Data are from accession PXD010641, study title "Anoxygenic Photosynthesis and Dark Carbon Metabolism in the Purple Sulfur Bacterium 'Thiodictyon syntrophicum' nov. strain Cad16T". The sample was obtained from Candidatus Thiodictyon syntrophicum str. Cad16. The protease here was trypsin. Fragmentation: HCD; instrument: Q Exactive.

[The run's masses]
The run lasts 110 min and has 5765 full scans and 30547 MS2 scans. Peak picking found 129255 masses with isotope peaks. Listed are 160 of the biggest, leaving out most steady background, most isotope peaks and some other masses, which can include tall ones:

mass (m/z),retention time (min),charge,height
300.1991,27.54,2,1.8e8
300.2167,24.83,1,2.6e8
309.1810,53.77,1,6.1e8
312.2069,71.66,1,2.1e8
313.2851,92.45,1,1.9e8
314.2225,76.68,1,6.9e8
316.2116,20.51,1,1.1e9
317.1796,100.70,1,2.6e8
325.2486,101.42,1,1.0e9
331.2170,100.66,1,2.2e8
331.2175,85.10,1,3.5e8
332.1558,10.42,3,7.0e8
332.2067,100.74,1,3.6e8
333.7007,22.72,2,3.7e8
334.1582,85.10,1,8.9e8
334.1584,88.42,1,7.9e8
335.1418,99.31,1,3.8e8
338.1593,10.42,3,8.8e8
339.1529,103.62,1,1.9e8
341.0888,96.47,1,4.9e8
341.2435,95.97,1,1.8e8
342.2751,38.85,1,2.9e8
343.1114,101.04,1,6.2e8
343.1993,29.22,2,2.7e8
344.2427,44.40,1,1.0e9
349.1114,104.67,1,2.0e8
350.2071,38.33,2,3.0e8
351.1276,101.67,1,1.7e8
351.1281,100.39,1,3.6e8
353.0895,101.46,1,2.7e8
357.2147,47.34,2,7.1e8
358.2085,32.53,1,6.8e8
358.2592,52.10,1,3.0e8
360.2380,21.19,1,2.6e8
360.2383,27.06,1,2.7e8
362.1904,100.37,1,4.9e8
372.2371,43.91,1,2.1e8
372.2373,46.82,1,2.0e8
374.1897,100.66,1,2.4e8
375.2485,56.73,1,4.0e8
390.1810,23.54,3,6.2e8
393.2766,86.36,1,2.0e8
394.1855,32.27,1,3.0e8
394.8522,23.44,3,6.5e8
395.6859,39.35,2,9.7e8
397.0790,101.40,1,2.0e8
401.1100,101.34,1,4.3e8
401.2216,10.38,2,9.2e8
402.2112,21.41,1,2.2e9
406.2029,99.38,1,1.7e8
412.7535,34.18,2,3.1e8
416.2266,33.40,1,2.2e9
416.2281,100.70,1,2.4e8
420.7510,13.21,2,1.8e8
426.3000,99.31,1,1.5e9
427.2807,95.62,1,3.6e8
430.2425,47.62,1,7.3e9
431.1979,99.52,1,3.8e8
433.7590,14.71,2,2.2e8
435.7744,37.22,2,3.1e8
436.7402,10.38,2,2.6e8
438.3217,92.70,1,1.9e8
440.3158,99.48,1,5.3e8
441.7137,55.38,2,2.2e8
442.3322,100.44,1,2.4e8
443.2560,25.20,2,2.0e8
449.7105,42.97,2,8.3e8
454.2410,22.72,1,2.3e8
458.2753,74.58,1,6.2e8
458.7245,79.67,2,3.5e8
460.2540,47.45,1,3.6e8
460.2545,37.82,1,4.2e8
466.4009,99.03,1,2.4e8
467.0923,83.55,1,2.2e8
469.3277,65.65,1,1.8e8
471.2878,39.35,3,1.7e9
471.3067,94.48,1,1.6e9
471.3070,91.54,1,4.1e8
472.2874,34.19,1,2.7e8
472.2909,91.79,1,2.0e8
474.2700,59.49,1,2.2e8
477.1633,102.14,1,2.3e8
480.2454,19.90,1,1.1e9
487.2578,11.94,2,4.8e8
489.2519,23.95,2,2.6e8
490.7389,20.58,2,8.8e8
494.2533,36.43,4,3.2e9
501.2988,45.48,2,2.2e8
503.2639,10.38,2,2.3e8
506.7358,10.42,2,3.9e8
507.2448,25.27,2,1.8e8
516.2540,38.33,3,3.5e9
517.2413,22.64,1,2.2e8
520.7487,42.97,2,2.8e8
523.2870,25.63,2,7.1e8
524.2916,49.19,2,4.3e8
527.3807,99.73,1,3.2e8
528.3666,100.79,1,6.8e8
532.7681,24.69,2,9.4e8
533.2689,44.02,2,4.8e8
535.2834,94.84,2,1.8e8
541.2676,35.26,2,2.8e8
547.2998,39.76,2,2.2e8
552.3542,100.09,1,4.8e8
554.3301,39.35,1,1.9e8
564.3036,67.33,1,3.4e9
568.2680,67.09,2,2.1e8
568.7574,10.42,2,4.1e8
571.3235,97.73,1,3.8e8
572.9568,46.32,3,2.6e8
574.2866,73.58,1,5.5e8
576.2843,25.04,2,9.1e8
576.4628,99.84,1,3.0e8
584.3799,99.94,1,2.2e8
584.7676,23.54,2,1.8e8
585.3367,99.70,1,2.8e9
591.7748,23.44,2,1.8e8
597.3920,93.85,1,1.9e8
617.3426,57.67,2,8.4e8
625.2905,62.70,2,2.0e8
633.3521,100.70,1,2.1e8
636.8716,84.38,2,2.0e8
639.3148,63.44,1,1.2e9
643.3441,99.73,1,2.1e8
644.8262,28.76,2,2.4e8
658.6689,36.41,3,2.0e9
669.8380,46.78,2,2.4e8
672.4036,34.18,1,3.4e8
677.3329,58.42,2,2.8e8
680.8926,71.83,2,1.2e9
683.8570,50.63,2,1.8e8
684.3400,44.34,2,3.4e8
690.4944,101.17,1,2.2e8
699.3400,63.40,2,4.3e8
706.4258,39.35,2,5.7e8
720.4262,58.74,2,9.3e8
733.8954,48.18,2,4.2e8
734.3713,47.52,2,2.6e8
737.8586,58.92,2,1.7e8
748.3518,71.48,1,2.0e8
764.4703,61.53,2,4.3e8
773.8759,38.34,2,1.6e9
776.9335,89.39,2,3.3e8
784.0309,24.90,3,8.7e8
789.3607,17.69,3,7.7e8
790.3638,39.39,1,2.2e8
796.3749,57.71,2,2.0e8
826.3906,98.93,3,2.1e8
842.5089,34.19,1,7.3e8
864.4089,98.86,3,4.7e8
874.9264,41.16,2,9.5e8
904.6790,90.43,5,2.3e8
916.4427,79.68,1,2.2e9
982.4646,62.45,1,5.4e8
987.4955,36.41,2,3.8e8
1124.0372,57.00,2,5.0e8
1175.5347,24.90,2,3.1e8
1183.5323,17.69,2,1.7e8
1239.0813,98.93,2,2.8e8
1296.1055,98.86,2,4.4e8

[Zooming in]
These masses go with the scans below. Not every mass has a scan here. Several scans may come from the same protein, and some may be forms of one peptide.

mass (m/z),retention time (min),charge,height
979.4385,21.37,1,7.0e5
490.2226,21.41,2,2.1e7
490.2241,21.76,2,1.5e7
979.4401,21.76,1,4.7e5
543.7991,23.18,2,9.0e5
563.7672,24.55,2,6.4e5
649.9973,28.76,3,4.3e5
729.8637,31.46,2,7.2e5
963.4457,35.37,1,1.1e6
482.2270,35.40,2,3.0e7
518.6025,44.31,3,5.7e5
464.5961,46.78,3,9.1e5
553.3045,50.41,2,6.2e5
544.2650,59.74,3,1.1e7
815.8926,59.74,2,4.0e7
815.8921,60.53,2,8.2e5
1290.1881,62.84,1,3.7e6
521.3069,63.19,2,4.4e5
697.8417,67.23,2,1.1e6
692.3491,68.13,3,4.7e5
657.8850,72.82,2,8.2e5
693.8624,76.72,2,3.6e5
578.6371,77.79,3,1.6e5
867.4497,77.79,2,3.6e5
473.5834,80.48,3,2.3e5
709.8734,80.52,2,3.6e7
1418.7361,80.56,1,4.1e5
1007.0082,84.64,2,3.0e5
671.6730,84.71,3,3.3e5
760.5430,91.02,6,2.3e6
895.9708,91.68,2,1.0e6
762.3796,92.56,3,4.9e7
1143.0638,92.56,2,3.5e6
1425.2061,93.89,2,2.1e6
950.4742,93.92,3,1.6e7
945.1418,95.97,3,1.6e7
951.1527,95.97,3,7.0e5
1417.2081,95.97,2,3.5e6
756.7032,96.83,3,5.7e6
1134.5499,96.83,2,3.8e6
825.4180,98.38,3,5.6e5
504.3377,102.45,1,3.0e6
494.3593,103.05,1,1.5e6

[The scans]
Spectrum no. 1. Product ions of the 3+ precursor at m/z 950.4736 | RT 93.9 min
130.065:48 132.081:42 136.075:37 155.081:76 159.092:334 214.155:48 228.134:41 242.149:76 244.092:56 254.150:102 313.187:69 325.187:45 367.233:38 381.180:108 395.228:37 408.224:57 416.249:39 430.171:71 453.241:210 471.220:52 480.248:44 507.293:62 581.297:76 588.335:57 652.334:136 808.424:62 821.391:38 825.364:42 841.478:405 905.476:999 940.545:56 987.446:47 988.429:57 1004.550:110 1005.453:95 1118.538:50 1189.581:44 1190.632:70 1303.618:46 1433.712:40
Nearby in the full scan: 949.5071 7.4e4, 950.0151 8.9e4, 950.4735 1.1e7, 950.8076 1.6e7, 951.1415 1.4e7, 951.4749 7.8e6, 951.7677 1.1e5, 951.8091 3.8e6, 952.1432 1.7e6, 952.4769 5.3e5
Suggested sequence: QLAVDEEGYLANLNEWVPGVATVM[Oxidation]SK [99%]
From: Sulfurtransferase (THSYN_22520, A0A2K8UCX9, Candidatus Thiodictyon)
Matched peaks: 381.180 y3; 480.248 y4; 581.297 y5; 652.334 y6; 808.424 y8; 905.476 y9; 453.241 y9²⁺; 1004.550 y10; 1190.632 y11; 1433.712 y13; 242.149 b2; 313.187 b3; 1005.453 b9; 1118.538 b10; 1189.581 b11; 1303.618 b12; 416.249 y4-CH4SO; 588.335 y6-CH4SO; 841.478 y9-CH4SO; 940.545 y10-CH4SO; 395.228 b4-NH3; 825.364 b8-NH3; 987.446 b9-H2O; 988.429 b9-NH3; 214.155 a2; 155.081 internal-PG; 228.134 internal-NL; 244.092 internal-NE; 254.150 internal-VPG; 325.187 internal-PGVA; 430.171 internal-NEW; 471.220 internal-NLNE; 136.075 imm Y; 159.092 imm W

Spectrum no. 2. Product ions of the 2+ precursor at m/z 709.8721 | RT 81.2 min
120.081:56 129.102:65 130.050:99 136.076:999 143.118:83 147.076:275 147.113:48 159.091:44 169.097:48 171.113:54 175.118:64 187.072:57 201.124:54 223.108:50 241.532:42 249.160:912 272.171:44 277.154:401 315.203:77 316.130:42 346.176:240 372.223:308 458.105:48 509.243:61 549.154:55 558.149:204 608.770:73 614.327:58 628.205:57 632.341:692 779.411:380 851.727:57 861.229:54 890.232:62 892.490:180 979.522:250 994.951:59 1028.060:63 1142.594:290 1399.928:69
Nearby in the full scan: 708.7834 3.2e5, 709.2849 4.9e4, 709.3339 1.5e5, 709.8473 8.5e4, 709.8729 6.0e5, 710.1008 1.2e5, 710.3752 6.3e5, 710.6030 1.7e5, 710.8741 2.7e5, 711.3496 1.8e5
Suggested sequence: YLYSLFPYGPAK [99%]
From: Sulfurtransferase (THSYN_22520, A0A2K8UCX9, Candidatus Thiodictyon)
Matched peaks: 147.113 y1; 315.203 y3; 372.223 y4; 632.341 y6; 779.411 y7; 892.490 y8; 979.522 y9; 1142.594 y10; 277.154 b2; 129.102 y1-H2O; 201.124 y2-NH3; 509.243 b4-H2O; 249.160 a2; 169.097 internal-PA; 120.081 imm F; 136.076 imm Y

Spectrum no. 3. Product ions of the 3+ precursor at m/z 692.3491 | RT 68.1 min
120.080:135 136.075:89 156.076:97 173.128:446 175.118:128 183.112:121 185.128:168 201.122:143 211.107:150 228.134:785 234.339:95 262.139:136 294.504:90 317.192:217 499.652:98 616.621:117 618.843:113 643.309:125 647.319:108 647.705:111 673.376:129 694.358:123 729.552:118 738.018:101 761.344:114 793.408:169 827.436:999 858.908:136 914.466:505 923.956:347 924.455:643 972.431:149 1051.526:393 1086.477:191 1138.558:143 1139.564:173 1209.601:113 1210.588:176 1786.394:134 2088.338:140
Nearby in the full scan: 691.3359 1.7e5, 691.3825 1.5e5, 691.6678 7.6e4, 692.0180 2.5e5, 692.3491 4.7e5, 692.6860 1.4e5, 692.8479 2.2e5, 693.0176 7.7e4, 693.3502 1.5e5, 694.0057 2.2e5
Suggested sequence: VQLETFFASHSPALNDAAR picked at isotope +1 [90%]
From: Methyl-accepting chemotaxis protein (THSYN_18460, A0A2K8UAX3, Candidatus Thiodictyon)
Matched peaks: 175.118 y1; 317.192 y3; 827.436 y8; 914.466 y9; 1051.526 y10; 1138.558 y11; 1209.601 y12; 923.956 y17²⁺; 228.134 b2; 858.908 y16-NH3²⁺; 211.107 b2-NH3; 185.128 internal-AL; 120.080 imm F; 924.455 y17²⁺+i; 1139.564 y11+i

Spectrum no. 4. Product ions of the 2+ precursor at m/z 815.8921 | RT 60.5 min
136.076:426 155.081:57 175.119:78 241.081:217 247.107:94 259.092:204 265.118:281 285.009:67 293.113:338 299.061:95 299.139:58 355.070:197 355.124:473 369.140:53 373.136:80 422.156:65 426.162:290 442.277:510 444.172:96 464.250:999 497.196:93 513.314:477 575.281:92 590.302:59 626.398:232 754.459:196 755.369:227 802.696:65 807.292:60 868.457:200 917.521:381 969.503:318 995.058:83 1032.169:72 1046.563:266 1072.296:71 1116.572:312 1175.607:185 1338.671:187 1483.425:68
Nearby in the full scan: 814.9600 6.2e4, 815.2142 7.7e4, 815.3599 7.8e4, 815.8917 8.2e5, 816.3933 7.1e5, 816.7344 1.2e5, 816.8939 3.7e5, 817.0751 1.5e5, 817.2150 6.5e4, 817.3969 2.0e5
Suggested sequence: EYYEEYQIAPAVR [99%]
From: Sulfurtransferase (THSYN_22520, A0A2K8UCX9, Candidatus Thiodictyon)
Matched peaks: 175.119 y1; 442.277 y4; 513.314 y5; 626.398 y6; 754.459 y7; 917.521 y8; 1046.563 y9; 1175.607 y10; 1338.671 y11; 293.113 b2; 265.118 a2; 422.156 internal-YEE; 136.076 imm Y
Another precursor seems to contribute: EENAAFTIYQPGYK, 2+, precursor 815.89. Ions: 259.092 b2; 373.136 b3; 444.172 b4; 464.250 y4; 755.369 y6; 868.457 y7; 969.503 y8; 1116.572 y9

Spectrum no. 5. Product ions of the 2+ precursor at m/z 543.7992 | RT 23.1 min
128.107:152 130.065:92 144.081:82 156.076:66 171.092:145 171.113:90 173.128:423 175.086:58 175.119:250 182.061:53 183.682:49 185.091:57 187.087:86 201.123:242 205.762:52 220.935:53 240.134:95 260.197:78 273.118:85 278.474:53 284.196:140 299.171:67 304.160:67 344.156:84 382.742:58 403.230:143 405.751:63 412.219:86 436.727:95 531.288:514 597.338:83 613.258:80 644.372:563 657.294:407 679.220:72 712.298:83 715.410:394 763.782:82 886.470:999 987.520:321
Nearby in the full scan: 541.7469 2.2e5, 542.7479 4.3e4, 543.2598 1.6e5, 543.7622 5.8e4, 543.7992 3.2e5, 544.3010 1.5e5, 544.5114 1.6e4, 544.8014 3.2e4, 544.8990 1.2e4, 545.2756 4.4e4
Suggested sequence: VTGNAIQVER [99%]
From: Anthranilate synthase component 1 (trpE, A0A2K8UCZ9, Candidatus Thiodictyon)
Matched peaks: 175.119 y1; 304.160 y2; 403.230 y3; 531.288 y4; 644.372 y5; 715.410 y6; 886.470 y8; 987.520 y9; 201.123 b2; 240.134 b3-H2O; 173.128 a2; 273.118 internal-TGN; 299.171 internal-NAI; 344.156 internal-TGNA

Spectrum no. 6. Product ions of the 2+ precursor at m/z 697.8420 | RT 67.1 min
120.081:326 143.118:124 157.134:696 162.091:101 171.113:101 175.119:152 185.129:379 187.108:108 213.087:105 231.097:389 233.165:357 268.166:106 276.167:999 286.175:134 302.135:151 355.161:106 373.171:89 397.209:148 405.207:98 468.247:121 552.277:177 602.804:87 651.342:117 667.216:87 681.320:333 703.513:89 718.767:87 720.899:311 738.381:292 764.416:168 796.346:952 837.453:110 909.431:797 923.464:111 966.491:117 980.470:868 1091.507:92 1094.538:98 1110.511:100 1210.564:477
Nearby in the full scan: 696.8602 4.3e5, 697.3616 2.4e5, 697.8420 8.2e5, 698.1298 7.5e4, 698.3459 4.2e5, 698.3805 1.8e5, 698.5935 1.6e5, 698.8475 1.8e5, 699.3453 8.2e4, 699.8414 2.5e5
Suggested sequence: ALTEALDEFETR [99%]
From: Methyl-accepting chemotaxis protein (THSYN_18460, A0A2K8UAX3, Candidatus Thiodictyon)
Matched peaks: 175.119 y1; 276.167 y2; 405.207 y3; 552.277 y4; 681.320 y5; 796.346 y6; 909.431 y7; 980.470 y8; 1210.564 y10; 185.129 b2; 286.175 b3; 1091.507 y9-H2O; 268.166 b3-H2O; 397.209 b4-H2O; 468.247 b5-H2O; 157.134 a2; 213.087 internal-TE-H2O; 231.097 internal-TE; 302.135 internal-TEA; 120.081 imm F

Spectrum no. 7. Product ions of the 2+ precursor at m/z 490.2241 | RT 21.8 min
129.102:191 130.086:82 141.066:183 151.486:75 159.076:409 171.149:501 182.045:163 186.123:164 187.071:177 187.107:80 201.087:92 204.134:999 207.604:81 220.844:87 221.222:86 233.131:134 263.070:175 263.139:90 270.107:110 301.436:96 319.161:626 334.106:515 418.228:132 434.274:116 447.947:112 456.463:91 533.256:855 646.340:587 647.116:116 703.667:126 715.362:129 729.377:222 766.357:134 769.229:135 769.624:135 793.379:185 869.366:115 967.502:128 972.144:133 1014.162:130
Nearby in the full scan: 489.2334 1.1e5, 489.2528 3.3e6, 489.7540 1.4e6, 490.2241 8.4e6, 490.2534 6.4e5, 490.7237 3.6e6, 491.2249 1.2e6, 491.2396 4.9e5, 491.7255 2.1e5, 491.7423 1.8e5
Suggested sequence: ADM[Oxidation]IDVDGK [99%]
From: Sulfurtransferase (THSYN_22520, A0A2K8UCX9, Candidatus Thiodictyon)
Matched peaks: 204.134 y2; 319.161 y3; 418.228 y4; 533.256 y5; 646.340 y6; 793.379 y7; 187.071 b2; 334.106 b3; 129.102 y1-H2O; 130.086 y1-NH3; 186.123 y2-H2O; 187.107 y2-NH3; 729.377 y7-CH4SO; 270.107 b3-CH4SO; 159.076 a2; 263.070 internal-DM[Oxidation]

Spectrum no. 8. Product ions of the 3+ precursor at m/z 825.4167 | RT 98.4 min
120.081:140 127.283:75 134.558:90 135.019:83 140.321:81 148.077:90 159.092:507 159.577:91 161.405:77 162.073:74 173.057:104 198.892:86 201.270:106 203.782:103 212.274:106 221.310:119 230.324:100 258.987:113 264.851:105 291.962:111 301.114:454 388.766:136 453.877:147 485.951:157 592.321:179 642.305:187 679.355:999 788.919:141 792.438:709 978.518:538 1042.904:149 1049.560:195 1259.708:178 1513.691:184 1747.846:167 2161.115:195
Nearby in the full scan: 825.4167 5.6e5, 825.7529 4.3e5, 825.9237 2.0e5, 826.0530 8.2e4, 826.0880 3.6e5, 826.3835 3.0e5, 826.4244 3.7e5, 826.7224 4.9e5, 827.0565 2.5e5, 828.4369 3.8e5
Suggested sequence: DGQVIETAQSADPLAWISAFQAR [90%]
From: Anthranilate synthase component 1 (trpE, A0A2K8UCZ9, Candidatus Thiodictyon)
Matched peaks: 592.321 y5; 679.355 y6; 792.438 y7; 978.518 y8; 1049.560 y9; 1259.708 y11; 173.057 b2; 301.114 b3; 642.305 b6; 120.081 imm F; 159.092 imm W

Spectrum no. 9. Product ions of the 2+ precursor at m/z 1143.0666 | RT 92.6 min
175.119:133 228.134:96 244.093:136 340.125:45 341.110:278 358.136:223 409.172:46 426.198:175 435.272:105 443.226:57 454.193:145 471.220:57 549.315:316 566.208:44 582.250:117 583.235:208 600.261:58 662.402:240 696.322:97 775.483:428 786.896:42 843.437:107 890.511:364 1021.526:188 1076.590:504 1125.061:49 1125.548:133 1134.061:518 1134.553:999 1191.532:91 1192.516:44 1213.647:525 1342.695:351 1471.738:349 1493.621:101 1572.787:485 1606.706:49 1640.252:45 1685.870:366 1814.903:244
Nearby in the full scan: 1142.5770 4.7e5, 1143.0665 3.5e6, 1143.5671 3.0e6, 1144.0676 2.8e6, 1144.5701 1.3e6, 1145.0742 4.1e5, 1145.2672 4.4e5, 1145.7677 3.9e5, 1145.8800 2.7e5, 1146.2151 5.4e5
Suggested sequence: QDNLELTEEHWDIINFLR [99%]
From: Sulfurtransferase (THSYN_22520, A0A2K8UCX9, Candidatus Thiodictyon)
Matched peaks: 175.119 y1; 435.272 y3; 549.315 y4; 662.402 y5; 775.483 y6; 890.511 y7; 1076.590 y8; 1213.647 y9; 1342.695 y10; 1471.738 y11; 1572.787 y12; 786.896 y12²⁺; 1685.870 y13; 843.437 y13²⁺; 1814.903 y14; 1021.526 y16²⁺; 244.093 b2; 358.136 b3; 471.220 b4; 600.261 b5; 340.125 b3-H2O; 341.110 b3-NH3; 454.193 b4-NH3; 582.250 b5-H2O; 583.235 b5-NH3; 696.322 b6-NH3; 1191.532 b10-H2O; 1192.516 b10-NH3; 1493.621 b12-NH3; 1606.706 b13-NH3; 443.226 a4; 1134.061 p-H2O²⁺; 1134.553 p-NH3²⁺; 228.134 internal-NL

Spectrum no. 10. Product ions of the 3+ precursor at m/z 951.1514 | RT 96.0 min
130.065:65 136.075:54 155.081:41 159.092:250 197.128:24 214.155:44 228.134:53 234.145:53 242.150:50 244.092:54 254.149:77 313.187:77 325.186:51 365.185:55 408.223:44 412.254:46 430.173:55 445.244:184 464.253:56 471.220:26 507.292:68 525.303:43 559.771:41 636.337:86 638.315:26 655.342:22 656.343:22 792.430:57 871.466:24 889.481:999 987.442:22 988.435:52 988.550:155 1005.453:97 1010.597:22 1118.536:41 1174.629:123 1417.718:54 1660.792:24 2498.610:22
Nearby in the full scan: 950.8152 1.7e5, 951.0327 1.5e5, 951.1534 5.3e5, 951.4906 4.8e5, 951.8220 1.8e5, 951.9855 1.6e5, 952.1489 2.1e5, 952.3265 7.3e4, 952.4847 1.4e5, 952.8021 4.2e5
Suggested sequence: QLAVDEEGYLANLNEW[Oxidation]VPGVATVMSK picked at isotope +2 [90%]
From: Sulfurtransferase (THSYN_22520, A0A2K8UCX9, Candidatus Thiodictyon)
Matched peaks: 234.145 y2; 365.185 y3; 464.253 y4; 636.337 y6; 792.430 y8; 889.481 y9; 445.244 y9²⁺; 988.550 y10; 242.150 b2; 313.187 b3; 412.254 b4; 1005.453 b9; 1118.536 b10; 871.466 y9-H2O; 638.315 b6-H2O; 987.442 b9-H2O; 214.155 a2; 155.081 internal-PG; 197.128 internal-VP; 228.134 internal-NL; 244.092 internal-NE; 254.149 internal-VPG; 325.186 internal-PGVA; 471.220 internal-NLNE; 525.303 internal-PGVATV; 136.075 imm Y; 159.092 imm W

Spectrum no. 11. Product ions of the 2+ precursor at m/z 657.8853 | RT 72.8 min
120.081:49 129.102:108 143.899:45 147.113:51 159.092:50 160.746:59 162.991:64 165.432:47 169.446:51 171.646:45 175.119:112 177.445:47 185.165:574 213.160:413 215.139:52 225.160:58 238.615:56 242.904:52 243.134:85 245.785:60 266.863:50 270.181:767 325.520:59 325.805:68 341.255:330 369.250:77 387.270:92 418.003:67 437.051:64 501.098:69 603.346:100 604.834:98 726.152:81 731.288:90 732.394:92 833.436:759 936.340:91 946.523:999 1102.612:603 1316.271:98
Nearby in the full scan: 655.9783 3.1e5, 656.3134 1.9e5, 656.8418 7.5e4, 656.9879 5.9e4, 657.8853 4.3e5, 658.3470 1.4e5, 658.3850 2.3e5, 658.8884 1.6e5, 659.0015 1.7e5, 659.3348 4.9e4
Suggested sequence: VLGVLTETDVLR [99%]
From: Phage tail protein (THSYN_12885, A0A2K8U836, Candidatus Thiodictyon)
Matched peaks: 175.119 y1; 387.270 y3; 603.346 y5; 732.394 y6; 833.436 y7; 946.523 y8; 1102.612 y10; 213.160 b2; 270.181 b3; 369.250 b4; 185.165 a2; 341.255 a4; 215.139 internal-LT

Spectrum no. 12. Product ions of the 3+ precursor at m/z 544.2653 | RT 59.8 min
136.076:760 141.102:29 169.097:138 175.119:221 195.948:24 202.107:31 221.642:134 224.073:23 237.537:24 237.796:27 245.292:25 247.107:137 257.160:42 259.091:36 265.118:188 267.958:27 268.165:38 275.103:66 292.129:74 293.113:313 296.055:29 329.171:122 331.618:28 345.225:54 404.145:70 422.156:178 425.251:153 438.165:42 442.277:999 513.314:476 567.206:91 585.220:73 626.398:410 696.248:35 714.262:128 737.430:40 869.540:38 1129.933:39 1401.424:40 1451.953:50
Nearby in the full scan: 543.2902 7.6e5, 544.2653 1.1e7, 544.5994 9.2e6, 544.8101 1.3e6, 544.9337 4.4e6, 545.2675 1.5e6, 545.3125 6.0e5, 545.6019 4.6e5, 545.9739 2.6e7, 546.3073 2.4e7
Same neutral mass as scan 4, in a different charge state. The peaks in common include that scan's b2, y1, y4, y5 and y6.
Suggested sequence: EYYEEYQIAPAVR [99%]
From: Sulfurtransferase (THSYN_22520, A0A2K8UCX9, Candidatus Thiodictyon)
Matched peaks: 175.119 y1; 345.225 y3; 442.277 y4; 221.642 y4²⁺; 513.314 y5; 257.160 y5²⁺; 626.398 y6; 293.113 b2; 585.220 b4; 714.262 b5; 425.251 y4-NH3; 737.430 y7-NH3; 275.103 b2-H2O; 438.165 b3-H2O; 567.206 b4-H2O; 696.248 b5-H2O; 265.118 a2; 141.102 internal-AP-CO; 169.097 internal-AP; 259.091 internal-EE; 268.165 internal-PAV; 292.129 internal-YQ; 404.145 internal-YEE-H2O; 422.156 internal-YEE; 136.076 imm Y

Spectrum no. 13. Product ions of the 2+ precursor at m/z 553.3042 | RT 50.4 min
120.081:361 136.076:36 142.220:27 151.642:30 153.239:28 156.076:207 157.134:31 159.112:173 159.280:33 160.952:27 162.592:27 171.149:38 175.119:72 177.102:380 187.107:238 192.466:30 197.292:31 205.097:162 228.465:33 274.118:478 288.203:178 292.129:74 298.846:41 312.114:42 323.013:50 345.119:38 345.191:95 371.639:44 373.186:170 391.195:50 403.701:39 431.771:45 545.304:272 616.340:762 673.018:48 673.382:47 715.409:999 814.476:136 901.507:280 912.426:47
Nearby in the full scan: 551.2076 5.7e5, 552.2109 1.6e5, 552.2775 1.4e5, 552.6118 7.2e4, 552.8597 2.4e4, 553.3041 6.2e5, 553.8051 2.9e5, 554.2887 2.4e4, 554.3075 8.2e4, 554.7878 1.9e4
Suggested sequence: GFSVVAQEIR [99%]
From: Methyl-accepting chemotaxis protein (THSYN_18460, A0A2K8UAX3, Candidatus Thiodictyon)
Matched peaks: 175.119 y1; 288.203 y2; 545.304 y4; 616.340 y5; 715.409 y6; 814.476 y7; 901.507 y8; 205.097 b2; 292.129 b3; 391.195 b4; 274.118 b3-H2O; 373.186 b4-H2O; 177.102 a2; 159.112 internal-SV-CO; 187.107 internal-SV; 120.081 imm F

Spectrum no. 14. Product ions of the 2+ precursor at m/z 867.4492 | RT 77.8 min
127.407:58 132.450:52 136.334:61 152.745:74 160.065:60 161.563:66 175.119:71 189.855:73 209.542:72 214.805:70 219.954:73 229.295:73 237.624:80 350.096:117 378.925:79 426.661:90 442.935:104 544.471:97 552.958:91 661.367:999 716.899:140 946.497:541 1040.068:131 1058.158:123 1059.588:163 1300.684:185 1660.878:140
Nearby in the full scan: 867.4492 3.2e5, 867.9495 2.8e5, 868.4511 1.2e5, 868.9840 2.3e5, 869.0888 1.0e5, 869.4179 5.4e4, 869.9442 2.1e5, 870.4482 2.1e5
Suggested sequence: VAQASAM[Oxidation]LGLDPFLER [90%]
From: ABC transporter (THSYN_00285, A0A2K8U1U0, Candidatus Thiodictyon)
Matched peaks: 175.119 y1; 661.367 y5; 946.497 y8; 1059.588 y9; 1300.684 y12-CH4SO

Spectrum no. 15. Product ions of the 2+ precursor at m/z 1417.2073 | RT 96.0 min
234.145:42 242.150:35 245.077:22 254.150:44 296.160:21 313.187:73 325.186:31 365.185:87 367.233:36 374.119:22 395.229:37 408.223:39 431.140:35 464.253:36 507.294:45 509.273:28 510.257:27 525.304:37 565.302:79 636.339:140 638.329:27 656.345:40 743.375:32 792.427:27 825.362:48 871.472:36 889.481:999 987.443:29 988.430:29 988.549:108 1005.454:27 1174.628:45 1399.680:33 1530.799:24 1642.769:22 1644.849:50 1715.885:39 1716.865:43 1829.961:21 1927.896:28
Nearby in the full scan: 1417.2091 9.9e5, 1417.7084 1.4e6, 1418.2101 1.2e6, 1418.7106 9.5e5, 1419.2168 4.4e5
Compared with scan 1, this peptide measures about 16.00 Da lighter. The peaks in common include scan 1's b2, b3 and b9. Shifted by that mass: scan 1's y3 to 365.185, y4 to 464.253, y5 to 565.302, y6 to 636.339, y8 to 792.427.
Suggested sequence: QLAVDEEGYLANLNEWVPGVATVMSK [99%]
From: Sulfurtransferase (THSYN_22520, A0A2K8UCX9, Candidatus Thiodictyon)
Matched peaks: 234.145 y2; 365.185 y3; 464.253 y4; 565.302 y5; 636.339 y6; 792.427 y8; 889.481 y9; 988.549 y10; 1174.628 y11; 1530.799 y14; 1644.849 y15; 1715.885 y16; 242.150 b2; 313.187 b3; 1005.454 b9; 871.472 y9-H2O; 296.160 b3-NH3; 395.229 b4-NH3; 509.273 b5-H2O; 510.257 b5-NH3; 825.362 b8-NH3; 987.443 b9-H2O; 988.430 b9-NH3; 1399.680 b13-NH3; 1642.769 b15-NH3; 1927.896 b17-NH3; 245.077 internal-DE; 254.150 internal-VPG; 325.186 internal-PGVA; 374.119 internal-DEE; 431.140 internal-DEEG; 525.304 internal-PGVATV

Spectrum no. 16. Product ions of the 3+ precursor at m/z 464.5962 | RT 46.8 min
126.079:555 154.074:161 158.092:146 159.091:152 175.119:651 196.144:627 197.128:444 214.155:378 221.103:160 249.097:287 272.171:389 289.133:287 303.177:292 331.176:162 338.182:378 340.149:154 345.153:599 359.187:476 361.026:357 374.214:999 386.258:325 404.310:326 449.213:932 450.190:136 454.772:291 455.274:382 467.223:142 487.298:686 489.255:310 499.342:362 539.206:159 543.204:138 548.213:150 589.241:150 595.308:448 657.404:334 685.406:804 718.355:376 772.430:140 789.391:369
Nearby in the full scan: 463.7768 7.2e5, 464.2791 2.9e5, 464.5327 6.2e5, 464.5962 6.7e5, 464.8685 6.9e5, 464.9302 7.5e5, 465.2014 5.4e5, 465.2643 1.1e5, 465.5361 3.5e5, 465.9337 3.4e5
Suggested sequence: QLAGHLDAVIAGAR [90%]
From: Methyl-accepting chemotaxis protein (THSYN_18460, A0A2K8UAX3, Candidatus Thiodictyon)
Matched peaks: 175.119 y1; 303.177 y3; 374.214 y4; 487.298 y5; 657.404 y7; 772.430 y8; 158.092 y1-NH3; 489.255 b5-H2O; 718.355 b7-NH3; 359.187 b7-H2O²⁺; 789.391 b8-NH3; 214.155 a2

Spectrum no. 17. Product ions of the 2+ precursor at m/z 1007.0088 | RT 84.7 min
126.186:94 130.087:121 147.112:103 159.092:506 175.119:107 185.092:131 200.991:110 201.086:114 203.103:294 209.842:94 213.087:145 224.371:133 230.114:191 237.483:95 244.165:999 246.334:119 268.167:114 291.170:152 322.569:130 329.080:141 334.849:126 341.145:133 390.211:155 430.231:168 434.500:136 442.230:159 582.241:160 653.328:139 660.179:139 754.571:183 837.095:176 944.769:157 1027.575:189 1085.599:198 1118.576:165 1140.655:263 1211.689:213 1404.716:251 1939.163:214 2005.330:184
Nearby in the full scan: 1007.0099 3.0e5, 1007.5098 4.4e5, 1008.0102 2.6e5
Suggested sequence: GATEAEDQALELELLADPK [90%]
From: Anthranilate synthase component 1 (trpE, A0A2K8UCZ9, Candidatus Thiodictyon)
Matched peaks: 147.112 y1; 244.165 y2; 430.231 y4; 1027.575 y9; 1140.655 y10; 1211.689 y11; 230.114 b3; 130.087 y1-NH3; 341.145 b4-H2O; 442.230 internal-QALE

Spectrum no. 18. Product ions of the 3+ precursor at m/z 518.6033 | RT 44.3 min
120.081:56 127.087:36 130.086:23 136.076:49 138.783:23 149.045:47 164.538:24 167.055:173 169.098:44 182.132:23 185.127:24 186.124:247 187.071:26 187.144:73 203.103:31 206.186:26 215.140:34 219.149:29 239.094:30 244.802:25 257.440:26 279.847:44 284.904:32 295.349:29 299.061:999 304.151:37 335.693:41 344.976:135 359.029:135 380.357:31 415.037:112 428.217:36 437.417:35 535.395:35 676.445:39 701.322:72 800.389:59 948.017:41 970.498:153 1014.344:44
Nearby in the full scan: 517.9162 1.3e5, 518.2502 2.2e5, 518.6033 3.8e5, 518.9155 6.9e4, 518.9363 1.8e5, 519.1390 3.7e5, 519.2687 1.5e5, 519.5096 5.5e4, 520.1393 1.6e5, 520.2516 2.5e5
Suggested sequence: NVGEIAGIVTDSNHK [60%]; alternatively anything else [40%]
From: Methyl-accepting chemotaxis protein (THSYN_18460, A0A2K8UAX3, Candidatus Thiodictyon), if the peptide is right
Matched peaks: 701.322 y6; 800.389 y7; 970.498 y9; 130.086 y1-NH3; 186.124 a2

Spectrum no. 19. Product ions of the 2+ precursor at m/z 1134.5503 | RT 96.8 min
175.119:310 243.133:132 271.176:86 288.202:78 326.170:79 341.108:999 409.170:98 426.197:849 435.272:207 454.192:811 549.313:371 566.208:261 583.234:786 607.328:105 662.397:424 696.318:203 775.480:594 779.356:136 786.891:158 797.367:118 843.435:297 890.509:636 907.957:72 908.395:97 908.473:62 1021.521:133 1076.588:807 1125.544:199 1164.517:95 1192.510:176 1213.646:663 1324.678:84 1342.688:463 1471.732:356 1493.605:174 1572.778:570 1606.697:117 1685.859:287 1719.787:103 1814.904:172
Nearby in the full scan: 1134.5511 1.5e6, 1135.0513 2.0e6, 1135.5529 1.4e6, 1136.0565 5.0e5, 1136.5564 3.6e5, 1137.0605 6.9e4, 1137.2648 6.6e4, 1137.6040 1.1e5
Compared with scan 9, the neutral mass is about 17.03 Da lighter. The peaks in common include that scan's y10, y11, y12, y12²⁺, y13, y13²⁺, y14 and y16²⁺. Moved by the same mass: scan 9's b3 to 341.108, b4 to 454.192, b5 to 583.234.
Suggested sequence: [Gln->pyro-Glu]-QDNLELTEEHWDIINFLR [99%]
From: Sulfurtransferase (THSYN_22520, A0A2K8UCX9, Candidatus Thiodictyon)
Matched peaks: 175.119 y1; 288.202 y2; 435.272 y3; 549.313 y4; 662.397 y5; 775.480 y6; 890.509 y7; 1076.588 y8; 1213.646 y9; 607.328 y9²⁺; 1342.688 y10; 1471.732 y11; 1572.778 y12; 786.891 y12²⁺; 1685.859 y13; 843.435 y13²⁺; 1814.904 y14; 907.957 y14²⁺; 1021.521 y16²⁺; 341.108 b3; 454.192 b4; 583.234 b5; 696.318 b6; 797.367 b7; 1192.510 b10; 1493.605 b12; 1606.697 b13; 1719.787 b14; 271.176 y2-NH3; 1324.678 y10-H2O; 566.208 b5-NH3; 779.356 b7-H2O; 908.395 b8-H2O; 426.197 a4; 1164.517 a10; 1125.544 p-H2O²⁺; 243.133 internal-LE

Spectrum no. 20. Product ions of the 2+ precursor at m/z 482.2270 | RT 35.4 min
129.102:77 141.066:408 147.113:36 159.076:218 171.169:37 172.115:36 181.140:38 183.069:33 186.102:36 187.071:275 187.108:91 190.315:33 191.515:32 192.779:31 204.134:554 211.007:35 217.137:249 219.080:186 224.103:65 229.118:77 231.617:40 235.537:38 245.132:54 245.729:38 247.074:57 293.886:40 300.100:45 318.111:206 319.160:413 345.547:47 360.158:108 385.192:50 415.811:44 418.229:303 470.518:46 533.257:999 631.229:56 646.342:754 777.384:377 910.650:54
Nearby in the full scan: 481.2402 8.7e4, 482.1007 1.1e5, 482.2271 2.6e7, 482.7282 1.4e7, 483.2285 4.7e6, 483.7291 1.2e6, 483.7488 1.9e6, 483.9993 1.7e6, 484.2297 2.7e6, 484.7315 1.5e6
Relative to scan 7, the neutral mass is about 15.99 Da lighter. Shared peaks include scan 7's b2, y2, y3, y4, y5 and y6. Moved by the same mass: scan 7's b3 to 318.111, y7 to 777.384.
Suggested sequence: ADMIDVDGK [99%]
From: Sulfurtransferase (THSYN_22520, A0A2K8UCX9, Candidatus Thiodictyon)
Matched peaks: 147.113 y1; 204.134 y2; 319.160 y3; 418.229 y4; 533.257 y5; 646.342 y6; 777.384 y7; 187.071 b2; 318.111 b3; 129.102 y1-H2O; 187.108 y2-NH3; 300.100 b3-H2O; 159.076 a2; 217.137 internal-MI-CO; 219.080 internal-DM-CO; 229.118 internal-ID; 245.132 internal-MI; 247.074 internal-DM; 360.158 internal-DMI

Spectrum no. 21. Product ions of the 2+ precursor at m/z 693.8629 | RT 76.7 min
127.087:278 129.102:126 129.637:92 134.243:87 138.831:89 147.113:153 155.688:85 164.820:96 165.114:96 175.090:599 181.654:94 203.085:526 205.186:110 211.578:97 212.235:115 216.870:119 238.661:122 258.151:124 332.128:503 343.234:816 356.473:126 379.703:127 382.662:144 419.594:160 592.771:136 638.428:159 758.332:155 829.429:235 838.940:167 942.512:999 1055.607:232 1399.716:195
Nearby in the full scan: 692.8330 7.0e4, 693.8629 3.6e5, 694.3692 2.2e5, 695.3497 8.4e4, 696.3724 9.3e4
Suggested sequence: AMEIIDELEPVK [99%]
From: Anthranilate synthase component 1 (trpE, A0A2K8UCZ9, Candidatus Thiodictyon)
Matched peaks: 147.113 y1; 343.234 y3; 829.429 y7; 942.512 y8; 1055.607 y9; 203.085 b2; 332.128 b3; 129.102 y1-H2O; 175.090 a2

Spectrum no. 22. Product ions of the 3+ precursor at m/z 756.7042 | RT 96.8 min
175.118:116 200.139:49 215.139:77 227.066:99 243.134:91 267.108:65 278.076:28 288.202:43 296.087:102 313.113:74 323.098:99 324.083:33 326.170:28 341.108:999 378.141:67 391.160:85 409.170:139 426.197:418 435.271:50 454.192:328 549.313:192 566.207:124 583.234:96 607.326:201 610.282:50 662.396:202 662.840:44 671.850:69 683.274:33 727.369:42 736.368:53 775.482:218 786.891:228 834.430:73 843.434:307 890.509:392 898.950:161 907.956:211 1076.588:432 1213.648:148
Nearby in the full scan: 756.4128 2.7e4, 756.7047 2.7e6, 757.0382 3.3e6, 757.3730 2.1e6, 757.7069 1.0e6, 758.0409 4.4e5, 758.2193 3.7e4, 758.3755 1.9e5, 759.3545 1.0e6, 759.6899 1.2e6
Same neutral mass as scan 19, at another charge and at about the same time. Shared peaks include that scan's y6, y7, y8, y9, y9²⁺, y12²⁺, y13²⁺ and y14²⁺.
Suggested sequence: [Gln->pyro-Glu]-QDNLELTEEHWDIINFLR [99%]
From: Sulfurtransferase (THSYN_22520, A0A2K8UCX9, Candidatus Thiodictyon)
Matched peaks: 175.118 y1; 288.202 y2; 435.271 y3; 549.313 y4; 662.396 y5; 775.482 y6; 890.509 y7; 1076.588 y8; 1213.648 y9; 607.326 y9²⁺; 671.850 y10²⁺; 736.368 y11²⁺; 786.891 y12²⁺; 843.434 y13²⁺; 907.956 y14²⁺; 227.066 b2; 341.108 b3; 454.192 b4; 583.234 b5; 662.840 y10-H2O²⁺; 727.369 y11-H2O²⁺; 834.430 y13-H2O²⁺; 898.950 y14-H2O²⁺; 323.098 b3-H2O; 324.083 b3-NH3; 566.207 b5-NH3; 313.113 a3; 426.197 a4; 215.139 internal-LT; 243.134 internal-LE; 267.108 internal-EH

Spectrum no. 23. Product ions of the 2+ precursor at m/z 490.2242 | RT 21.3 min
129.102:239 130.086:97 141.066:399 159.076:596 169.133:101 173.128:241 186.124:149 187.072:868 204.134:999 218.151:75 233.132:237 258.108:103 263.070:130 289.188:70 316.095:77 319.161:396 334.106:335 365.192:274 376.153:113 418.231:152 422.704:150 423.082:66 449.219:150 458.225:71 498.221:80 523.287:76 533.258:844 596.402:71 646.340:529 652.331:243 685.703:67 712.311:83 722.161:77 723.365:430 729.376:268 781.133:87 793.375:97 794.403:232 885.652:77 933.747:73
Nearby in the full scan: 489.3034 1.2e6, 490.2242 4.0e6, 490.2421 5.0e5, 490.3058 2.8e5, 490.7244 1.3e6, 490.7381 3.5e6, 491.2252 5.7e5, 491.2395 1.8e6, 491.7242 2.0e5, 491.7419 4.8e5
Same precursor as scan 7. Shared peaks include scan 7's b2, b3, y2, y3, y4, y5, y6 and y7.
Suggested sequence: ADM[Oxidation]IDVDGK [99%]
From: Sulfurtransferase (THSYN_22520, A0A2K8UCX9, Candidatus Thiodictyon)
Matched peaks: 204.134 y2; 319.161 y3; 418.231 y4; 533.258 y5; 646.340 y6; 793.375 y7; 187.072 b2; 334.106 b3; 129.102 y1-H2O; 130.086 y1-NH3; 186.124 y2-H2O; 729.376 y7-CH4SO; 316.095 b3-H2O; 498.221 b5-CH4SO; 712.311 b7-CH4SO; 159.076 a2; 458.225 p-CH4SO²⁺; 263.070 internal-DM[Oxidation]; 376.153 internal-DM[Oxidation]I
Another precursor seems to contribute: DAAAEAYAAK, 2+, precursor 490.74. Ions: 218.151 y2; 258.108 b3; 289.188 y3; 523.287 y5; 652.331 y6; 723.365 y7; 794.403 y8

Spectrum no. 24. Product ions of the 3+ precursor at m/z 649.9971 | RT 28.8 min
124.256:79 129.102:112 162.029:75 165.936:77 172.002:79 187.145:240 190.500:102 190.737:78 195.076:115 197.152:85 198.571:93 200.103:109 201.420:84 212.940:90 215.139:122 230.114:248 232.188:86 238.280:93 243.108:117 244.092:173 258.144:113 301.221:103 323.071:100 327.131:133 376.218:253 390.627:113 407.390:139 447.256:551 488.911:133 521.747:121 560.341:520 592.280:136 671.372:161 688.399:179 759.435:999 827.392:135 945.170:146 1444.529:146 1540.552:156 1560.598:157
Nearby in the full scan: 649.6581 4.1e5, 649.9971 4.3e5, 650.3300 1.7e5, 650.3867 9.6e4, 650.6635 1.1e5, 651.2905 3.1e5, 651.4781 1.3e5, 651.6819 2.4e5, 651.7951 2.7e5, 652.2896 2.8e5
Suggested sequence: LTQDTSAGANTQAQIATQK picked at isotope +1 [80%]; alternatively LTQDTSAGAN[Deamidated]TQAQIATQK [5%]
The extra dalton could be deamidation or an isotope peak.
From: Methyl-accepting chemotaxis protein (THSYN_18460, A0A2K8UAX3, Candidatus Thiodictyon)
Matched peaks (best match): 376.218 y3; 447.256 y4; 560.341 y5; 688.399 y6; 759.435 y7; 215.139 b2; 129.102 y1-H2O; 258.144 y2-NH3; 671.372 y6-NH3; 827.392 b9-H2O; 187.145 a2; 200.103 internal-QA; 230.114 internal-TQ; 243.108 internal-GAN; 244.092 internal-QD

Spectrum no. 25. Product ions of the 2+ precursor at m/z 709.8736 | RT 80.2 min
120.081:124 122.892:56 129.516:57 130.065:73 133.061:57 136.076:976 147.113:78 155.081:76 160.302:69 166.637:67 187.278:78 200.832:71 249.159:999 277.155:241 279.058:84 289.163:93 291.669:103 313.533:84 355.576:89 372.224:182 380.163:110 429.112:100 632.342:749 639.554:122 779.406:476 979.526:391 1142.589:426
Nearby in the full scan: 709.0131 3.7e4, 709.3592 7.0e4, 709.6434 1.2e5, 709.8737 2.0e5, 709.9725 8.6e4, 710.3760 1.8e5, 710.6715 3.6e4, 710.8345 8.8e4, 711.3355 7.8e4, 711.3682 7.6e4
Same precursor as scan 2. The peaks in common include scan 2's b2, y1, y4, y6, y7, y9 and y10.
Suggested sequence: YLYSLFPYGPAK [99%]
From: Sulfurtransferase (THSYN_22520, A0A2K8UCX9, Candidatus Thiodictyon)
Matched peaks: 147.113 y1; 372.224 y4; 632.342 y6; 779.406 y7; 979.526 y9; 1142.589 y10; 277.155 b2; 249.159 a2; 155.081 internal-GP; 120.081 imm F; 136.076 imm Y

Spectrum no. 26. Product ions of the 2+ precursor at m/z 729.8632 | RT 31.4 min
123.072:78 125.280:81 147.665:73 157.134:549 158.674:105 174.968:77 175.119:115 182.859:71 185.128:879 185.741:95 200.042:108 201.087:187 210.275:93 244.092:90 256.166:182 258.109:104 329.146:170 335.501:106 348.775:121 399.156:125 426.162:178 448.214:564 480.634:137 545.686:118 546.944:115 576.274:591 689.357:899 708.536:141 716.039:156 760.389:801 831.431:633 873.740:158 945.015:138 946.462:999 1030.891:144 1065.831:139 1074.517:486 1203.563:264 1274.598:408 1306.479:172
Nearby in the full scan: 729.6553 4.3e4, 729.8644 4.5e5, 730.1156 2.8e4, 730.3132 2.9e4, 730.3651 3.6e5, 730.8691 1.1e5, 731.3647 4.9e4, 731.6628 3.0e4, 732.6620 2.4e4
Suggested sequence: ALAEQDAALQGSER [99%]
From: Methyl-accepting chemotaxis protein (THSYN_18460, A0A2K8UAX3, Candidatus Thiodictyon)
Matched peaks: 175.119 y1; 448.214 y4; 576.274 y5; 689.357 y6; 760.389 y7; 831.431 y8; 946.462 y9; 1074.517 y10; 1203.563 y11; 1274.598 y12; 185.128 b2; 256.166 b3; 157.134 a2; 201.087 internal-AE; 244.092 internal-QD; 258.109 internal-EQ; 329.146 internal-AEQ

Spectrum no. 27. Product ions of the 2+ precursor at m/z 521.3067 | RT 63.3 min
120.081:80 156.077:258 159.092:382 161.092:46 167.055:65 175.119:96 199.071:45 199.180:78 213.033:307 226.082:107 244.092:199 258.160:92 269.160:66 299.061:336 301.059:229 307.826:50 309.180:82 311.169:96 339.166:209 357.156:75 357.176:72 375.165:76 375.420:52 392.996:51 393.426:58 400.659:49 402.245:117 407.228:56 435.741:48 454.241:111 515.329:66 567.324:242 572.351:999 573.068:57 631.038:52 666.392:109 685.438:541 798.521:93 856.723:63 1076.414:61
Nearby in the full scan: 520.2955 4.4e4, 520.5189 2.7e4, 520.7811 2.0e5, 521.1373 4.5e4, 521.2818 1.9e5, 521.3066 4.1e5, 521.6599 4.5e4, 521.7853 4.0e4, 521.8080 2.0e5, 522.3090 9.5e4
Suggested sequence: ENLLGLVQR [99%]
From: Methyl-accepting chemotaxis protein (THSYN_18460, A0A2K8UAX3, Candidatus Thiodictyon)
Matched peaks: 175.119 y1; 402.245 y3; 515.329 y4; 572.351 y5; 685.438 y6; 798.521 y7; 244.092 b2; 357.176 b3; 226.082 b2-H2O; 339.166 b3-H2O

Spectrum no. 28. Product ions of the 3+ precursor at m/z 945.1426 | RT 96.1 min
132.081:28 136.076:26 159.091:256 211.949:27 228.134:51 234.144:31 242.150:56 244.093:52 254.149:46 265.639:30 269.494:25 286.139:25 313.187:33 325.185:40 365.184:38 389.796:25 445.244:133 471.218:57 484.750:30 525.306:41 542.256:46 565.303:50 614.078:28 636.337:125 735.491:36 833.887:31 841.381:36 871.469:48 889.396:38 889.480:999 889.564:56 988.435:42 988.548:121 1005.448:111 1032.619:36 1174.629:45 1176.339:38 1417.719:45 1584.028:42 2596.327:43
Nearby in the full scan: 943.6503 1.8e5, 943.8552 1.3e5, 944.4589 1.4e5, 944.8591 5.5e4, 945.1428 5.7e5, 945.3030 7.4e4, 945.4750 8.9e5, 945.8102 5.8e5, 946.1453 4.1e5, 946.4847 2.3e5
The same neutral mass as scan 15, in a different charge state and at about the same time. Recurring here: scan 15's b9, y2, y3, y5, y6, y9, y10 and y11.
Suggested sequence: QLAVDEEGYLANLNEWVPGVATVMSK [90%]
From: Sulfurtransferase (THSYN_22520, A0A2K8UCX9, Candidatus Thiodictyon)
Matched peaks: 234.144 y2; 365.184 y3; 565.303 y5; 636.337 y6; 889.480 y9; 445.244 y9²⁺; 988.548 y10; 1174.629 y11; 1417.719 y13; 242.150 b2; 313.187 b3; 1005.448 b9; 871.469 y9-H2O; 228.134 internal-NL; 244.093 internal-NE; 254.149 internal-VPG; 286.139 internal-AVD; 325.185 internal-PGVA; 471.218 internal-NLNE; 525.306 internal-PGVATV; 136.076 imm Y; 159.091 imm W

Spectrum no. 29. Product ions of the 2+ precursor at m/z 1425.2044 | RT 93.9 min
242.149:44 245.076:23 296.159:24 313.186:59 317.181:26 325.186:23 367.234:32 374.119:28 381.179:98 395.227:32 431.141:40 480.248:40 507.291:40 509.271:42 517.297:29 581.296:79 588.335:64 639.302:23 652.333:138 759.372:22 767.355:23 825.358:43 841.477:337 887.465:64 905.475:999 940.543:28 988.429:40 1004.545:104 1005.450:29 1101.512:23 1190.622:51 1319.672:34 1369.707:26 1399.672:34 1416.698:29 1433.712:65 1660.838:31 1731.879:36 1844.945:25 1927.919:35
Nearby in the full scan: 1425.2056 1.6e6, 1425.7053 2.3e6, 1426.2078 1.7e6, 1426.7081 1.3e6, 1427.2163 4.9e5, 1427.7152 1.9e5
The same neutral mass as scan 1, in a different charge state and at about the same time. Recurring here: scan 1's y3, y4, y5, y6, y9, y10, y11 and y13.
Suggested sequence: QLAVDEEGYLANLNEWVPGVATVM[Oxidation]SK [99%]
From: Sulfurtransferase (THSYN_22520, A0A2K8UCX9, Candidatus Thiodictyon)
Matched peaks: 381.179 y3; 480.248 y4; 581.296 y5; 652.333 y6; 905.475 y9; 1004.545 y10; 1190.622 y11; 1319.672 y12; 1433.712 y13; 1660.838 y15; 1731.879 y16; 1844.945 y17; 242.149 b2; 313.186 b3; 1005.450 b9; 1416.698 b13; 317.181 y3-CH4SO; 517.297 y5-CH4SO; 588.335 y6-CH4SO; 841.477 y9-CH4SO; 887.465 y9-H2O; 940.543 y10-CH4SO; 1369.707 y13-CH4SO; 296.159 b3-NH3; 395.227 b4-NH3; 509.271 b5-H2O; 639.302 b6-NH3; 767.355 b7-H2O; 825.358 b8-NH3; 988.429 b9-NH3; 1101.512 b10-NH3; 1399.672 b13-NH3; 1927.919 b17-NH3; 245.076 internal-DE; 325.186 internal-PGVA; 374.119 internal-DEE; 431.141 internal-DEEG

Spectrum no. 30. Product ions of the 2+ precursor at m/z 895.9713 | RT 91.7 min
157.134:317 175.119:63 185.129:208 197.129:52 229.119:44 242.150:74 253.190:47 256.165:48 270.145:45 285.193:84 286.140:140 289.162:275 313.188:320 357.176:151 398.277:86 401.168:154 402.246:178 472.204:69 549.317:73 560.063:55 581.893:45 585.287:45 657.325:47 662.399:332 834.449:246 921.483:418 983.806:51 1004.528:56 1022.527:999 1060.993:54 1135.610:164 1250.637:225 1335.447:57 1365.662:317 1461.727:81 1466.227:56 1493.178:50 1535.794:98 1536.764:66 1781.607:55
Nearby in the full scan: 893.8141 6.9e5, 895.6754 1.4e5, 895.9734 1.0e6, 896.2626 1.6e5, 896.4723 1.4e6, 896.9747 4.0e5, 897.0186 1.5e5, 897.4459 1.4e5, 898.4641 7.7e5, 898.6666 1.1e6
Suggested sequence: AIAGLDDITSGDLFIGGR [99%]
From: ABC transporter (THSYN_00285, A0A2K8U1U0, Candidatus Thiodictyon)
Matched peaks: 175.119 y1; 289.162 y3; 402.246 y4; 549.317 y5; 662.399 y6; 834.449 y8; 921.483 y9; 1022.527 y10; 1135.610 y11; 1250.637 y12; 1365.662 y13; 185.129 b2; 256.165 b3; 313.188 b4; 1461.727 y14-NH3; 157.134 a2; 285.193 a4; 229.119 internal-LD; 242.150 internal-IAG; 286.140 internal-GLD; 357.176 internal-AGLD; 401.168 internal-GLDD

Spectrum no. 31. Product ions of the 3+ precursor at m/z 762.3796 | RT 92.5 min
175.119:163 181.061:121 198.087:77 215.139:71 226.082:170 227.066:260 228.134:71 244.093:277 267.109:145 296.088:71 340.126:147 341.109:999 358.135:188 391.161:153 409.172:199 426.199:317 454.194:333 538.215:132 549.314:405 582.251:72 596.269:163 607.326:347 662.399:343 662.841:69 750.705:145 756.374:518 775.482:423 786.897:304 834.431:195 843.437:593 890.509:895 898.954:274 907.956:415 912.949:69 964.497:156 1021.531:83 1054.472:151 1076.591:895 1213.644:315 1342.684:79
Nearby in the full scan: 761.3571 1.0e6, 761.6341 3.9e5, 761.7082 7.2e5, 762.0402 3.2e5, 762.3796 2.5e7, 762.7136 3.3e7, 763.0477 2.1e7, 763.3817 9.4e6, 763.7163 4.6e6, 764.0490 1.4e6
The same neutral mass as scan 9, at another charge and at about the same time. Shared peaks include scan 9's y5, y6, y7, y8, y9, y10, y12²⁺ and y13²⁺.
Suggested sequence: QDNLELTEEHWDIINFLR [99%]
From: Sulfurtransferase (THSYN_22520, A0A2K8UCX9, Candidatus Thiodictyon)
Matched peaks: 175.119 y1; 549.314 y4; 662.399 y5; 775.482 y6; 890.509 y7; 1076.591 y8; 1213.644 y9; 607.326 y9²⁺; 1342.684 y10; 786.897 y12²⁺; 843.437 y13²⁺; 907.956 y14²⁺; 964.497 y15²⁺; 244.093 b2; 358.135 b3; 662.841 y10-H2O²⁺; 834.431 y13-H2O²⁺; 898.954 y14-H2O²⁺; 226.082 b2-H2O; 227.066 b2-NH3; 340.126 b3-H2O; 341.109 b3-NH3; 454.194 b4-NH3; 582.251 b5-H2O; 1054.472 b9-H2O; 596.269 b10-H2O²⁺; 756.374 p-H2O³⁺; 215.139 internal-LT; 228.134 internal-NL; 267.109 internal-EH

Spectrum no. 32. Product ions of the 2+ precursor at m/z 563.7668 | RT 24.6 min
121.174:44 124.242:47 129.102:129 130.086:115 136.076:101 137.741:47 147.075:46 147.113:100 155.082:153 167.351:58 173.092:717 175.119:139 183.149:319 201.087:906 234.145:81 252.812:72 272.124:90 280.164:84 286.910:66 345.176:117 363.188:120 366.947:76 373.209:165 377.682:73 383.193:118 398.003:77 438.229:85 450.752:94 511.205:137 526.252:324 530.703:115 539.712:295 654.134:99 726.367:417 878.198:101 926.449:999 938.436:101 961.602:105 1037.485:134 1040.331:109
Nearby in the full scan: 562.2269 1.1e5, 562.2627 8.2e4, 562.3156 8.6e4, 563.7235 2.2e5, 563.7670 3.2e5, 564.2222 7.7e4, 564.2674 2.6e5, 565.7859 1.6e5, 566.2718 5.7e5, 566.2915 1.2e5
Suggested sequence: no confident match

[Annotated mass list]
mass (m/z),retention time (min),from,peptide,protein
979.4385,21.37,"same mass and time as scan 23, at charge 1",ADM[Oxidation]IDVDGK,Sulfurtransferase (A0A2K8UCX9)
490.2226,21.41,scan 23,ADM[Oxidation]IDVDGK,Sulfurtransferase (A0A2K8UCX9)
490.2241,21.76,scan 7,ADM[Oxidation]IDVDGK,Sulfurtransferase (A0A2K8UCX9)
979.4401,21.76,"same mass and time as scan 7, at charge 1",ADM[Oxidation]IDVDGK,Sulfurtransferase (A0A2K8UCX9)
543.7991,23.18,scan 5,VTGNAIQVER,trpE
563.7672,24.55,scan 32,unlabelled,-
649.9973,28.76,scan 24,LTQDTSAGANTQAQIATQK picked at isotope +1 (uncertain),Methyl-accepting chemotaxis protein (A0A2K8UAX3)
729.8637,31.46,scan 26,ALAEQDAALQGSER,Methyl-accepting chemotaxis protein (A0A2K8UAX3)
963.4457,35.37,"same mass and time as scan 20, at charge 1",ADMIDVDGK,Sulfurtransferase (A0A2K8UCX9)
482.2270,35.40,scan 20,ADMIDVDGK,Sulfurtransferase (A0A2K8UCX9)
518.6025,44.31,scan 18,NVGEIAGIVTDSNHK (uncertain),"Methyl-accepting chemotaxis protein (A0A2K8UAX3), if the peptide is right"
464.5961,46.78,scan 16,QLAGHLDAVIAGAR,Methyl-accepting chemotaxis protein (A0A2K8UAX3)
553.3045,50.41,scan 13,GFSVVAQEIR,Methyl-accepting chemotaxis protein (A0A2K8UAX3)
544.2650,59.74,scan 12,EYYEEYQIAPAVR,Sulfurtransferase (A0A2K8UCX9)
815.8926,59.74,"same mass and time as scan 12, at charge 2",EYYEEYQIAPAVR,Sulfurtransferase (A0A2K8UCX9)
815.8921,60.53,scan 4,EYYEEYQIAPAVR,Sulfurtransferase (A0A2K8UCX9)
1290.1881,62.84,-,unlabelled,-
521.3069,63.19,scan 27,ENLLGLVQR,Methyl-accepting chemotaxis protein (A0A2K8UAX3)
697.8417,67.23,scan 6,ALTEALDEFETR,Methyl-accepting chemotaxis protein (A0A2K8UAX3)
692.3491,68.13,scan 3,VQLETFFASHSPALNDAAR picked at isotope +1,Methyl-accepting chemotaxis protein (A0A2K8UAX3)
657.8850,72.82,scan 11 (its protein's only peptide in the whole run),VLGVLTETDVLR,Phage tail protein (A0A2K8U836) (rests on one peptide)
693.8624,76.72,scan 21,AMEIIDELEPVK,trpE
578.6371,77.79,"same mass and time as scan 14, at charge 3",VAQASAM[Oxidation]LGLDPFLER,ABC transporter (A0A2K8U1U0)
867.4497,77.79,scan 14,VAQASAM[Oxidation]LGLDPFLER,ABC transporter (A0A2K8U1U0)
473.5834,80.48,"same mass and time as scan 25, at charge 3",YLYSLFPYGPAK,Sulfurtransferase (A0A2K8UCX9)
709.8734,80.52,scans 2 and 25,YLYSLFPYGPAK,Sulfurtransferase (A0A2K8UCX9)
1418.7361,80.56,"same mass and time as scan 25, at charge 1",YLYSLFPYGPAK,Sulfurtransferase (A0A2K8UCX9)
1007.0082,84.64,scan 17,GATEAEDQALELELLADPK,trpE
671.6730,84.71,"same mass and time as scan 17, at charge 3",GATEAEDQALELELLADPK,trpE
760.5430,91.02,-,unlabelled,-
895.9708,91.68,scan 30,AIAGLDDITSGDLFIGGR,ABC transporter (A0A2K8U1U0)
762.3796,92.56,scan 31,QDNLELTEEHWDIINFLR,Sulfurtransferase (A0A2K8UCX9)
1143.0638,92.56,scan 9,QDNLELTEEHWDIINFLR,Sulfurtransferase (A0A2K8UCX9)
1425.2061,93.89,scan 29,QLAVDEEGYLANLNEWVPGVATVM[Oxidation]SK,Sulfurtransferase (A0A2K8UCX9)
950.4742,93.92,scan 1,QLAVDEEGYLANLNEWVPGVATVM[Oxidation]SK,Sulfurtransferase (A0A2K8UCX9)
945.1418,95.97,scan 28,QLAVDEEGYLANLNEWVPGVATVMSK,Sulfurtransferase (A0A2K8UCX9)
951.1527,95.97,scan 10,QLAVDEEGYLANLNEW[Oxidation]VPGVATVMSK picked at isotope +2,Sulfurtransferase (A0A2K8UCX9)
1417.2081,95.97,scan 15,QLAVDEEGYLANLNEWVPGVATVMSK,Sulfurtransferase (A0A2K8UCX9)
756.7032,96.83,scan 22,[Gln->pyro-Glu]-QDNLELTEEHWDIINFLR,Sulfurtransferase (A0A2K8UCX9)
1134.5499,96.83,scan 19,[Gln->pyro-Glu]-QDNLELTEEHWDIINFLR,Sulfurtransferase (A0A2K8UCX9)
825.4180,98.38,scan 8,DGQVIETAQSADPLAWISAFQAR,trpE
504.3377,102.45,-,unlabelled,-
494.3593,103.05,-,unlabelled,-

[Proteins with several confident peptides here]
- Scans 1, 2, 4, 7, 9, 10, 12, 15, 19, 20, 22, 23, 25, 28, 29 and 31: 5 peptides of Sulfurtransferase (THSYN_22520, A0A2K8UCX9, Candidatus Thiodictyon). These scans cover residues 2-67 and 86-97 of its 112 residues.
- Scans 3, 6, 13, 16, 24, 26 and 27: 7 peptides of Methyl-accepting chemotaxis protein (THSYN_18460, A0A2K8UAX3, Candidatus Thiodictyon). These scans cover residues 189-200, 214-241, 277-295, 342-360, 468-476 and 616-625 of its 752 residues. Scan 18 may belong here too.
- Scans 5, 8, 17 and 21: 4 peptides of Anthranilate synthase component 1 (trpE, A0A2K8UCZ9, Candidatus Thiodictyon). These scans cover residues 71-103, 311-329 and 406-417 of its 496 residues.
- Scans 14 and 30: 2 peptides of ABC transporter (THSYN_00285, A0A2K8U1U0, Candidatus Thiodictyon). These scans cover residues 51-68 and 117-132 of its 378 residues.